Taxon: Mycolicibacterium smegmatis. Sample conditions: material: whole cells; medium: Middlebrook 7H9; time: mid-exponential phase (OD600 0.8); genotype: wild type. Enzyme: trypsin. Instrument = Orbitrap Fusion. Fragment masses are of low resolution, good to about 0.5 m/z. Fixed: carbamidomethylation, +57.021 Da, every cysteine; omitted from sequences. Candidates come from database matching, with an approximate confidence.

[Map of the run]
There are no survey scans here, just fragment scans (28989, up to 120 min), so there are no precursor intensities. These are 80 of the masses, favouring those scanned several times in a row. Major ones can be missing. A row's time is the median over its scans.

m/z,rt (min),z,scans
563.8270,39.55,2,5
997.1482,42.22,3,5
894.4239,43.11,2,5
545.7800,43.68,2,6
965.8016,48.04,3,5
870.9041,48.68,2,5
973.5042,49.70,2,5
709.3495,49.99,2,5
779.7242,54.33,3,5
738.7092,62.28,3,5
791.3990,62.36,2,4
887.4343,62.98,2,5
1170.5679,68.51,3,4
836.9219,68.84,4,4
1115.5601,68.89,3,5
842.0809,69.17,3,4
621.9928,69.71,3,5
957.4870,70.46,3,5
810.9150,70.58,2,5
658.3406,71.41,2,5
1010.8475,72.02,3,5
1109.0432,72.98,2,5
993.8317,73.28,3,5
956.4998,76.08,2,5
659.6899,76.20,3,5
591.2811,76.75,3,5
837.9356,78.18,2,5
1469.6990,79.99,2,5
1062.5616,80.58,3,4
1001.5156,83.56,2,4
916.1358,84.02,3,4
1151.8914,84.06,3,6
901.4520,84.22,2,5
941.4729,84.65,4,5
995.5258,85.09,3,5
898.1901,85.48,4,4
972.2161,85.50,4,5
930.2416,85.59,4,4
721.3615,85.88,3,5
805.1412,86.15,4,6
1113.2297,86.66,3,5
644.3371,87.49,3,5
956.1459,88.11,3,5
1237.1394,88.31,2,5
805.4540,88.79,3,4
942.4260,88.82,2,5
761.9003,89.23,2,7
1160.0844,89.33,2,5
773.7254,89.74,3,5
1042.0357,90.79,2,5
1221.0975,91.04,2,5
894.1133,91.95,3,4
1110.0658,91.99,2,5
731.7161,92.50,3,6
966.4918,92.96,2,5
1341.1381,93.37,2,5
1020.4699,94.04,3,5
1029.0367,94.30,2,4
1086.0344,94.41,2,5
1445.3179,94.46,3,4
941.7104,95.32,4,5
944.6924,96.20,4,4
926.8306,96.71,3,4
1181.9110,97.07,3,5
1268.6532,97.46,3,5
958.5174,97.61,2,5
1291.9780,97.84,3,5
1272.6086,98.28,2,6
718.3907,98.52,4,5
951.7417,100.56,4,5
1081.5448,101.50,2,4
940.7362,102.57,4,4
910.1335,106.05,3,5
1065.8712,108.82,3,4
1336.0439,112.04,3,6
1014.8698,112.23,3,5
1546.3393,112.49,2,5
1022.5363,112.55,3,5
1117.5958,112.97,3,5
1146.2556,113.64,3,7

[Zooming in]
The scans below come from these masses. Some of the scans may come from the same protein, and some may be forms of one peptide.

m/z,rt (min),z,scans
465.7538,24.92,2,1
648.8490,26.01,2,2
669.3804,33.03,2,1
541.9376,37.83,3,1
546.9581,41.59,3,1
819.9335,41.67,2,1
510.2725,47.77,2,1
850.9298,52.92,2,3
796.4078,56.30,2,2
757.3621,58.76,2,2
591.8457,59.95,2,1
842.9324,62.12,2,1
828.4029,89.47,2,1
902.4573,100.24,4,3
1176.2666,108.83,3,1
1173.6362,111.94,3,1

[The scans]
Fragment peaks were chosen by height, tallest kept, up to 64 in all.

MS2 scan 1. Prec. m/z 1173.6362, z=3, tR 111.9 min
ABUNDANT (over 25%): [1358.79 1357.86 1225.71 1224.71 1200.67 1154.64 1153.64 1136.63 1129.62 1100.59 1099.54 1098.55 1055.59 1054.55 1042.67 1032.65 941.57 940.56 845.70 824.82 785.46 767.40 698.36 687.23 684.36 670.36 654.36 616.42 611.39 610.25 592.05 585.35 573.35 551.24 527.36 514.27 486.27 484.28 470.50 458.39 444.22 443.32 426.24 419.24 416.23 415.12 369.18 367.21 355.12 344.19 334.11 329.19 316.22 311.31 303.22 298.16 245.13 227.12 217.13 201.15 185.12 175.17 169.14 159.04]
Rank 1: DFVGVLRYQGPQALGMPELHKLTPALGVLQDR (55%) or anything else (45%)
Protein: Phosphogluconate dehydratase (edd, A0QP89), if the peptide is right
Peak labels: 175.17 = y1 +R, 687.23 = y6, 845.70 = y15 2+, 419.24 = b4, 1225.71 = b22 2+, 334.11 = a3, 344.19 = b3-H2O or y6 2+

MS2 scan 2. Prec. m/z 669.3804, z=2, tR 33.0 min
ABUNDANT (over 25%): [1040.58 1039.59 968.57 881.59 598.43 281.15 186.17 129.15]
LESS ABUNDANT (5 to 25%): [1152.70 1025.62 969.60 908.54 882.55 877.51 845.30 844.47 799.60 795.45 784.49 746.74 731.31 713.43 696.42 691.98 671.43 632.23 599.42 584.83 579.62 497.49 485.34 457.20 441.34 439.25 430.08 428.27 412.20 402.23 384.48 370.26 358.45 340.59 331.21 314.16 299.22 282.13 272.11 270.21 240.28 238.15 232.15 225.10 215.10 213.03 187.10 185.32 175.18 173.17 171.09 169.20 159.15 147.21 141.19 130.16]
Rank 1: GKLASPADLPAAAR (99%)
Protein: 3-isopropylmalate dehydratase large subunit (leuC, A0QUY9)
Peak labels: 175.18 = y1 +R, 485.34 = y5, 598.43 = y6 +L, 713.43 = y7 +D, 784.49 = y8 +A, 881.59 = y9 +P, 441.34 = y9 2+, 968.57 = y10 +S, 1039.59 = y11 +A, 1152.70 = y12 +L, 186.17 = b2 +GK, 299.22 = b3 +L, 370.26 = b4 +A, 457.20 = b5 +S, 696.42 = y7-NH3, 169.20 = b2-NH3, 281.15 = b3-H2O, 439.25 = b5-H2O, 599.42 = y6 isotope, 882.55 = y9 isotope, 969.60 = y10 isotope, 1040.58 = y11 isotope

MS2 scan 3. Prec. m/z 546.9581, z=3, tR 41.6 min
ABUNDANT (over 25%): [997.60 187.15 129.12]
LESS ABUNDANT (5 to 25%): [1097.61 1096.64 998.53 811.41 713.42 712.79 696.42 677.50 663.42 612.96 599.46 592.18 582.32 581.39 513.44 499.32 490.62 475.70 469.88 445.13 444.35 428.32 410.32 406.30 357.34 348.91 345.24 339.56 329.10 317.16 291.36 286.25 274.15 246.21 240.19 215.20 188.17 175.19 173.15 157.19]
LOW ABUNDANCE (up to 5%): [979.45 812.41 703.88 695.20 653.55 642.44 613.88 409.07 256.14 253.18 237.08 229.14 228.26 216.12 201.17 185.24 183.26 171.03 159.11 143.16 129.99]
Rank 1: TLAEKVWDDHVVAR (99%)
Protein: 3-isopropylmalate dehydratase large subunit (leuC, A0QUY9)
Peak labels: 175.19 = y1 +R, 246.21 = y2 +A, 345.24 = y3 +V, 173.15 = y3 2+, 444.35 = y4 +V, 581.39 = y5 +H, 291.36 = y5 2+, 696.42 = y6 +D, 348.91 = y6 2+, 811.41 = y7 +D, 997.60 = y8 +W, 499.32 = y8 2+, 1096.64 = y9 +V, 612.96 = y10 2+ +K, 677.50 = y11 2+ +E, 712.79 = y12 2+ +A, 475.70 = y12 3+, 513.44 = y13 3+ +L, 215.20 = b2 +TL, 286.25 = b3 +A, 642.44 = b6 +EKV, 157.19 = y1-H2O, 228.26 = y2-H2O, 703.88 = y12-H2O 2+, 187.15 = a2, 159.11 = immonium W, 582.32 = y5 isotope, 812.41 = y7 isotope, 998.53 = y8 isotope, 1097.61 = y9 isotope

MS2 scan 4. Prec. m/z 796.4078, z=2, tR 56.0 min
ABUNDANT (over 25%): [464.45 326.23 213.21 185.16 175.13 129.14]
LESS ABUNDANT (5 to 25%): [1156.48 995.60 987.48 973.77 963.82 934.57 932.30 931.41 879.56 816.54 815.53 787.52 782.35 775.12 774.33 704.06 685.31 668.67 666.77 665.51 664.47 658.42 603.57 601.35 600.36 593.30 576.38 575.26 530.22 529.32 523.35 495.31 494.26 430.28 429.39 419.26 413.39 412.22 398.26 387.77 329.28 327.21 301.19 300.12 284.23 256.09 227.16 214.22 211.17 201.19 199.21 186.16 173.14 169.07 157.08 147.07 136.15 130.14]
Rank 1: ALAYMDLRPGTPMR (90%)
Protein: 3-isopropylmalate dehydratase large subunit (leuC, A0QUY9)
Peak labels: 175.13 = y1 +R, 658.42 = y6, 464.45 = y8 2+ +LR, 185.16 = b2 +AL, 256.09 = b3 +A, 419.26 = b4 +Y, 665.51 = b6 +MD, 934.57 = b8 +LR, 157.08 = a2 or y1-H2O, 787.52 = precursor-H2O 2+, 136.15 = immonium Y

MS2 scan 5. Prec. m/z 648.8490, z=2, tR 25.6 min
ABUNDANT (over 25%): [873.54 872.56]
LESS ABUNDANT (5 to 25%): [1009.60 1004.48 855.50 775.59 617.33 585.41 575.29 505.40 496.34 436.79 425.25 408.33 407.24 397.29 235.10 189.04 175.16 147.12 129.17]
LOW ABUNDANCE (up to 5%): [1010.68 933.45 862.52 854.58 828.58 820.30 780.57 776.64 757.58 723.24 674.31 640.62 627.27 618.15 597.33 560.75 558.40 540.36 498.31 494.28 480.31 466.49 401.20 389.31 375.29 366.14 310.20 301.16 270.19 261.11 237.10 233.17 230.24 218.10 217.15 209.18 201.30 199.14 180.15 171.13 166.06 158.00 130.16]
Rank 1: STVHPTVAEVTR (99%)
Protein: Phosphogluconate dehydratase (edd, A0QP89)
Peak labels: 175.16 = y1 +R, 375.29 = y3 +VT, 575.29 = y5 +AE, 775.59 = y7 +TV, 872.56 = y8 +P, 436.79 = y8 2+, 1009.60 = y9 +H, 505.40 = y9 2+, 189.04 = b2 +ST, 425.25 = b4 +VH, 558.40 = y5-NH3, 854.58 = y8-H2O, 855.50 = y8-NH3, 496.34 = y9-H2O 2+, 171.13 = b2-H2O, 270.19 = b3-H2O, 407.24 = b4-H2O, 397.29 = a4, 494.28 = a5, 776.64 = y7 isotope, 873.54 = y8 isotope, 1010.68 = y9 isotope

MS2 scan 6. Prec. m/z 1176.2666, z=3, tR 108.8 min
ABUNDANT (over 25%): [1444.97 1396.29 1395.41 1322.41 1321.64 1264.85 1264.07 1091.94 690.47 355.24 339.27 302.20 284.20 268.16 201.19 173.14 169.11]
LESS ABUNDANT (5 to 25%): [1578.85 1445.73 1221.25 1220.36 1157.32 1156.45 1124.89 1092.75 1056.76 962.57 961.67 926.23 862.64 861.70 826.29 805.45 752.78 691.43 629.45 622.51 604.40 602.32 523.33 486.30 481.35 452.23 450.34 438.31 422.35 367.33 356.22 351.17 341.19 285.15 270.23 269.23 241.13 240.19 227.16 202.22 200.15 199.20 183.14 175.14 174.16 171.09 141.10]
Rank 1: TVTAPAVVFDSQEAFLEAFGAGELDRDFVGVLR (90%)
Protein: Phosphogluconate dehydratase (edd, A0QP89)
Peak labels: 175.14 = y1 +R, 690.47 = y6, 805.45 = y7 +D, 961.67 = y8 +R, 481.35 = y8 2+, 752.78 = y14 2+, 826.29 = y15 2+ +F, 861.70 = y16 2+ +A, 926.23 = y17 2+ +E, 1091.94 = y20 2+ +AFL, 1156.45 = y21 2+ +E, 1220.36 = y22 2+ +Q, 1264.07 = y23 2+ +S, 1321.64 = y24 2+ +D, 201.19 = b2 +TV, 302.20 = b3 +T, 183.14 = b2-H2O, 284.20 = b3-H2O, 355.24 = b4-H2O, 452.23 = b5-H2O, 523.33 = b6-H2O, 622.51 = b7-H2O, 173.14 = a2, 691.43 = y6 isotope, 962.57 = y8 isotope

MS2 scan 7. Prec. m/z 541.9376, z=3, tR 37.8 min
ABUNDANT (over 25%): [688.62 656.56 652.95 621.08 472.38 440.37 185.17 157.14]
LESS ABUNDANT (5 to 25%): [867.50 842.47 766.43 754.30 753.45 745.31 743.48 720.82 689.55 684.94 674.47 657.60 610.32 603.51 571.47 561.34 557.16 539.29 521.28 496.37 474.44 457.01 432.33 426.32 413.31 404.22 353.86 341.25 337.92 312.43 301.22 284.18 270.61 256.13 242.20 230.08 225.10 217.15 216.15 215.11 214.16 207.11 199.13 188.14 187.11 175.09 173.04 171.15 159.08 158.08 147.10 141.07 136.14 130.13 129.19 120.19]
Compared with scan 4, this peptide measures about 31.99 Da heavier. Shared peaks include that scan's b2, b3 and y1.
Rank 1: ALAYM(+15.99)DLRPGTPM(+15.99)R (90%)
Protein: 3-isopropylmalate dehydratase large subunit (leuC, A0QUY9)
Peak labels: 175.09 = y1 +R, 674.47 = y6, 472.38 = y8 2+ +LR, 684.94 = y11 2+ +YM(+15.99)D, 720.82 = y12 2+ +A, 185.17 = b2 +AL, 256.13 = b3 +A, 157.14 = a2 or y1-H2O, 603.51 = y10 2+ or b11 2+, 136.14 = immonium Y

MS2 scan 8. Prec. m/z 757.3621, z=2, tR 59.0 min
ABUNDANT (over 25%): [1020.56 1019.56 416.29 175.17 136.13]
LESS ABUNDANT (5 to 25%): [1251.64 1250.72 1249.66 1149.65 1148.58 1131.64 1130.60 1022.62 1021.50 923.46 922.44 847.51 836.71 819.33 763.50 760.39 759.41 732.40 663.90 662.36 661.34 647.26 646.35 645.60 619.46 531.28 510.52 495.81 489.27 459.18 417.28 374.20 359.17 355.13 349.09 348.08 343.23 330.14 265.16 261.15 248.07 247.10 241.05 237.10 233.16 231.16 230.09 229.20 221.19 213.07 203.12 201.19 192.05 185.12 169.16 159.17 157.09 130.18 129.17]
Rank 1: YTTEPYLDDGALR (99%)
Protein: Phosphogluconate dehydratase (edd, A0QP89)
Peak labels: 175.17 = y1 +R, 359.17 = y3 +AL, 416.29 = y4 +G, 531.28 = y5 +D, 646.35 = y6 +D, 759.41 = y7 +L, 922.44 = y8 +Y, 1019.56 = y9 +P, 510.52 = y9 2+, 1148.58 = y10 +E, 1249.66 = y11 +T, 265.16 = b2 +YT, 157.09 = y1-H2O, 1130.60 = y10-H2O, 1131.64 = y10-NH3, 247.10 = b2-H2O, 348.08 = b3-H2O, 237.10 = a2, 417.28 = y4 isotope, 760.39 = y7 isotope, 923.46 = y8 isotope, 1020.56 = y9 isotope, 1149.65 = y10 isotope

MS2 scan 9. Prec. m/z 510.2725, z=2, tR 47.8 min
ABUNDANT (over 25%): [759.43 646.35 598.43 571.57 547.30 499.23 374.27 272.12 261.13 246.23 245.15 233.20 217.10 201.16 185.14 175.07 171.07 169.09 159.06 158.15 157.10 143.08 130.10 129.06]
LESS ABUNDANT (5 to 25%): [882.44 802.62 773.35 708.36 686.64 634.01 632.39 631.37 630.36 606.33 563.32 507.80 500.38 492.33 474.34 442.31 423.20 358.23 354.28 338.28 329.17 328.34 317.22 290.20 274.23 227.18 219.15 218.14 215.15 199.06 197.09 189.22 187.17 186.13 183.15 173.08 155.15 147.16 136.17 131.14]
Rank 1: M(+15.99)LIVPGSMR (98%)
Protein: 3-isopropylmalate dehydratase large subunit (leuC, A0QUY9)
Peak labels: 175.07 = y1 +R, 547.30 = y5, 274.23 = y5 2+, 646.35 = y6 +V, 759.43 = y7 +I, 261.13 = b2 +M(+15.99)L, 374.27 = b3 +I, 157.10 = y1-H2O, 233.20 = a2

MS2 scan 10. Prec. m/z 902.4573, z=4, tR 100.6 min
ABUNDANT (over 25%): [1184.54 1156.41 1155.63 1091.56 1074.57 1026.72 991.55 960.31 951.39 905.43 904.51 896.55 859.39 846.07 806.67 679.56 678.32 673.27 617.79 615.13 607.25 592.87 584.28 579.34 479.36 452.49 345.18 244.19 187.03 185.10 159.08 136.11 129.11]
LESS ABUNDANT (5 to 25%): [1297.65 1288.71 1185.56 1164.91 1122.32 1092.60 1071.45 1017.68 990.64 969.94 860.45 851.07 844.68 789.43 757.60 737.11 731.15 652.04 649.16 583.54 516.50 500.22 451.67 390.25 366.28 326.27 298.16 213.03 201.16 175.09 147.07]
Rank 1: GEGEGTAKEPDLIYIDLHLVHEVTSPQAFDGLR (99%)
Protein: 3-isopropylmalate dehydratase large subunit (leuC, A0QUY9)
Peak labels: 175.09 = y1 +R, 345.18 = y3 +GL, 607.25 = y5 +FD, 678.32 = y6 +A, 452.49 = y8 2+ +PQ, 990.64 = y9 +S, 1091.56 = y10 +T, 1155.63 = y20 2+, 187.03 = b2 +GE, 244.19 = b3 +G, 859.39 = b9, 1071.45 = b11 +PD, 1184.54 = b12 +L, 592.87 = b12 2+, 1297.65 = b13 +I, 731.15 = b14 2+ +Y, 969.94 = b18 2+, 1026.72 = b19 2+ +L, 806.67 = b22 3+ +VHE, 789.43 = y7-NH3, 159.08 = a2, 1017.68 = y18 2+ or b19-H2O 2+, 136.11 = immonium Y, 860.45 = b9 isotope, 1092.60 = y10 isotope, 1185.56 = b12 isotope

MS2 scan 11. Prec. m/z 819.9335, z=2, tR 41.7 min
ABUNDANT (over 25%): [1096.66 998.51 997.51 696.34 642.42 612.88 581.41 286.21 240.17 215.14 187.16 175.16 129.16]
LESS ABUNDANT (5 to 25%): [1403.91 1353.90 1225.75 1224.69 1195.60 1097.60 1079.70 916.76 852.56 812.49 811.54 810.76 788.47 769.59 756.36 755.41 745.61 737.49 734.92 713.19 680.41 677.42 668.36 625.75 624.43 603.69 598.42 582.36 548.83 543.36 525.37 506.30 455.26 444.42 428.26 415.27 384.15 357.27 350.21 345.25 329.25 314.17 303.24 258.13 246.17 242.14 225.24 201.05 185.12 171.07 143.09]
Same neutral mass as scan 3, at another charge and at about the same time. Shared peaks include that scan's y4, y5, y6, y8, y9, y10 2+, y11 2+ and y12 2+.
Rank 1: TLAEKVWDDHVVAR (99%)
Protein: 3-isopropylmalate dehydratase large subunit (leuC, A0QUY9)
Peak labels: 175.16 = y1 +R, 246.17 = y2 +A, 345.25 = y3 +V, 444.42 = y4 +V, 581.41 = y5 +H, 696.34 = y6 +D, 997.51 = y8 +WD, 1096.66 = y9 +V, 548.83 = y9 2+, 1224.69 = y10 +K, 612.88 = y10 2+, 1353.90 = y11 +E, 677.42 = y11 2+, 713.19 = y12 2+ +A, 769.59 = y13 2+ +L, 215.14 = b2 +TL, 286.21 = b3 +A, 415.27 = b4 +E, 543.36 = b5 +K, 642.42 = b6 +V, 1195.60 = b10, 598.42 = b10 2+, 1079.70 = y9-NH3, 668.36 = y11-H2O 2+, 525.37 = b5-H2O, 624.43 = b6-H2O, 187.16 = a2, 258.13 = a3, 582.36 = y5 isotope, 998.51 = y8 isotope, 1097.60 = y9 isotope, 1225.75 = y10 isotope

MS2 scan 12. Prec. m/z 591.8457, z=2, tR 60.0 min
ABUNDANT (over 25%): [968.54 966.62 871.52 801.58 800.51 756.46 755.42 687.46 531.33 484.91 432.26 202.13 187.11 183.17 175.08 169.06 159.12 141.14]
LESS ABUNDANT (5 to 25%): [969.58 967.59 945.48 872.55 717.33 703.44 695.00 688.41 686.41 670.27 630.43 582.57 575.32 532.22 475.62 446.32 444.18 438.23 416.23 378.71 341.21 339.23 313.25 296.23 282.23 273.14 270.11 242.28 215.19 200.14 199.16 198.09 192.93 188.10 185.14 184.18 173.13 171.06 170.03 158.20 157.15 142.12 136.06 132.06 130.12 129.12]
Rank 1: LTPALGVLQDR (99%)
Protein: Phosphogluconate dehydratase (edd, A0QP89)
Peak labels: 175.08 = y1 +R, 531.33 = y4 +LQD, 630.43 = y5 +V, 687.46 = y6 +G, 800.51 = y7 +L, 871.52 = y8 +A, 968.54 = y9 +P, 484.91 = y9 2+, 215.19 = b2 +LT, 157.15 = y1-H2O, 273.14 = y2-NH3, 187.11 = a2, 532.22 = y4 isotope, 688.41 = y6 isotope, 801.58 = y7 isotope, 872.55 = y8 isotope, 969.58 = y9 isotope

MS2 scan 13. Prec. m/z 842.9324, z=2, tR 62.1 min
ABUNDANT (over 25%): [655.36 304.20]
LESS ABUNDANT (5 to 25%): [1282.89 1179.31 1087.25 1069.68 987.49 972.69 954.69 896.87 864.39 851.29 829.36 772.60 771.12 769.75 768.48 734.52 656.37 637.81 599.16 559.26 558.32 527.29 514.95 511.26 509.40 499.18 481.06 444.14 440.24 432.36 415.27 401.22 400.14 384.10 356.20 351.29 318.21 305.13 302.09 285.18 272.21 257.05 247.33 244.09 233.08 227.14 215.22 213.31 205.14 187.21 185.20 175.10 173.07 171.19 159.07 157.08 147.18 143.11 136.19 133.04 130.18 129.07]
Rank 1: TMAVNVDGELPPGVSAK (99%)
Protein: 3-isopropylmalate dehydratase large subunit (leuC, A0QUY9)
Peak labels: 147.18 = y1 +K, 558.32 = y6, 655.36 = y7 +P, 768.48 = y8 +L, 954.69 = y10 +GE, 1069.68 = y11 +D, 233.08 = b2 +TM, 304.20 = b3 +A, 129.07 = y1-H2O, 215.22 = b2-H2O, 499.18 = b5-H2O, 599.16 = b6-NH3, 205.14 = a2, 656.37 = y7 isotope

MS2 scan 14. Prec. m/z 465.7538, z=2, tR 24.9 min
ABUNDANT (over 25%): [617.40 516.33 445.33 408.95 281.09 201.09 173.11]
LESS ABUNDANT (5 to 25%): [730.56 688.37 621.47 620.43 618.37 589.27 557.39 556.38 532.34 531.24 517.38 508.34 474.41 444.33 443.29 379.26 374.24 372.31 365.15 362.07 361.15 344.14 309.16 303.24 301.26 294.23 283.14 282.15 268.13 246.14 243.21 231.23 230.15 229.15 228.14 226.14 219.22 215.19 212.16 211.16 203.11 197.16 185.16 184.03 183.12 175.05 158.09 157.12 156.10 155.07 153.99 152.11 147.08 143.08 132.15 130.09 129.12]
Rank 1: EALTAAAGAR (99%)
Protein: Phosphogluconate dehydratase (edd, A0QP89)
Peak labels: 175.05 = y1 +R, 246.14 = y2 +A, 303.24 = y3 +G, 374.24 = y4 +A, 445.33 = y5 +A, 516.33 = y6 +A, 617.40 = y7 +T, 309.16 = y7 2+, 730.56 = y8 +L, 201.09 = b2 +EA, 557.39 = b6, 157.12 = y1-H2O, 158.09 = y1-NH3, 228.14 = y2-H2O, 183.12 = b2-H2O, 173.11 = a2, 517.38 = y6 isotope, 618.37 = y7 isotope

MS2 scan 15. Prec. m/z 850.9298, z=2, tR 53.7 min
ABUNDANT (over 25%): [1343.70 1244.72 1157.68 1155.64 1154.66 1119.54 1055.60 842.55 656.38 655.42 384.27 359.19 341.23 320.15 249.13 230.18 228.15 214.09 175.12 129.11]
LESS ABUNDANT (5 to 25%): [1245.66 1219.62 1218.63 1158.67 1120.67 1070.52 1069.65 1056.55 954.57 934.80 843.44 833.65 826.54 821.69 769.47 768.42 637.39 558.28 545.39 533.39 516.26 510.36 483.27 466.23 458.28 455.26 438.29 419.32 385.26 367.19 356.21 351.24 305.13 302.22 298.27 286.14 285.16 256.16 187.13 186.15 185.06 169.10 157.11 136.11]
Relative to scan 13, the neutral mass is about 15.99 Da heavier. Recurring here: scan 13's y6, y7, y8, y10 and y11. Shifted by that mass: that scan's b2 to 249.13, b3 to 320.15.
Rank 1: TM(+15.99)AVNVDGELPPGVSAK (99%)
Protein: 3-isopropylmalate dehydratase large subunit (leuC, A0QUY9)
Peak labels: 305.13 = y3 +SAK, 558.28 = y6 +PGV, 655.42 = y7 +P, 768.42 = y8 +L, 954.57 = y10 +GE, 1069.65 = y11 +D, 249.13 = b2 +TM(+15.99), 320.15 = b3 +A, 419.32 = b4 +V, 533.39 = b5 +N, 129.11 = y1-H2O, 637.39 = y7-H2O, 302.22 = b3-H2O, 516.26 = b5-NH3, 656.38 = y7 isotope, 769.47 = y8 isotope

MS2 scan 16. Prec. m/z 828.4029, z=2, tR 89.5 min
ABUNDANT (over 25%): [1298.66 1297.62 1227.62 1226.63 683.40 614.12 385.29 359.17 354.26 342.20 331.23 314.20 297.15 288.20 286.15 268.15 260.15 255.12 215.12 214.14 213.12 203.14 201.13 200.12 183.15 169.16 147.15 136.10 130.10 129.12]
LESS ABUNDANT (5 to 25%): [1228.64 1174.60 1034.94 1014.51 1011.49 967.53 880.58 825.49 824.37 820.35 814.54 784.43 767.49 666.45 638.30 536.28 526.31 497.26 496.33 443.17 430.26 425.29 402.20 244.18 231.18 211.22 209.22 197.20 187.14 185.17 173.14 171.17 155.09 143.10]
Rank 1: AGMVAPDETTFEFLK (99%)
Protein: 3-isopropylmalate dehydratase large subunit (leuC, A0QUY9)
Peak labels: 147.15 = y1 +K, 536.28 = y4 +EFL, 683.40 = y5 +F, 784.43 = y6 +T, 443.17 = y7 2+ +T, 1014.51 = y8 +E, 1226.63 = y10 +PD, 614.12 = y10 2+, 1297.62 = y11 +A, 129.12 = b2 +AG, 359.17 = b4 +MV, 430.26 = b5 +A, 666.45 = y5-NH3, 767.49 = y6-NH3, 331.23 = a4, 402.20 = a5, 260.15 = b3 or y2, 1298.66 = y11 isotope

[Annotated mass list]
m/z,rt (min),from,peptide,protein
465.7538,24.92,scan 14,EALTAAAGAR,edd
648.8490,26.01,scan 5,STVHPTVAEVTR,edd
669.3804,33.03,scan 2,GKLASPADLPAAAR,leuC
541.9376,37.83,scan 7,ALAYM(+15.99)DLRPGTPM(+15.99)R,leuC
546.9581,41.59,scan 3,TLAEKVWDDHVVAR,leuC
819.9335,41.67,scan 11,TLAEKVWDDHVVAR,leuC
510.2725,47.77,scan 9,M(+15.99)LIVPGSMR,leuC
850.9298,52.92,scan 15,TM(+15.99)AVNVDGELPPGVSAK,leuC
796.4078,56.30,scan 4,ALAYMDLRPGTPMR,leuC
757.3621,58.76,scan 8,YTTEPYLDDGALR,edd
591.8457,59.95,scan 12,LTPALGVLQDR,edd
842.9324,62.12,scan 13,TMAVNVDGELPPGVSAK,leuC
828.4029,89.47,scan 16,AGMVAPDETTFEFLK,leuC
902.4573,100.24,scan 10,GEGEGTAKEPDLIYIDLHLVHEVTSPQAFDGLR,leuC
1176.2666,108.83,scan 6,TVTAPAVVFDSQEAFLEAFGAGELDRDFVGVLR,edd
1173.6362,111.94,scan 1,DFVGVLRYQGPQALGMPELHKLTPALGVLQDR (uncertain),"edd, if the peptide is right"

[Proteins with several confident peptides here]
- Scans 2, 3, 4, 7, 9, 10, 11, 13, 15 and 16: 7 peptides of 3-isopropylmalate dehydratase large subunit (leuC, A0QUY9). These scans cover residues 13-59, 179-195, 244-258, 336-349, 387-395 and 471-484 of its 484 residues.
- Scans 5, 6, 8, 12 and 14: 5 peptides of Phosphogluconate dehydratase (edd, A0QP89). These scans cover residues 2-13, 258-267, 384-396, 446-478 and 493-503 of its 609 residues. Scan 1 may belong here too.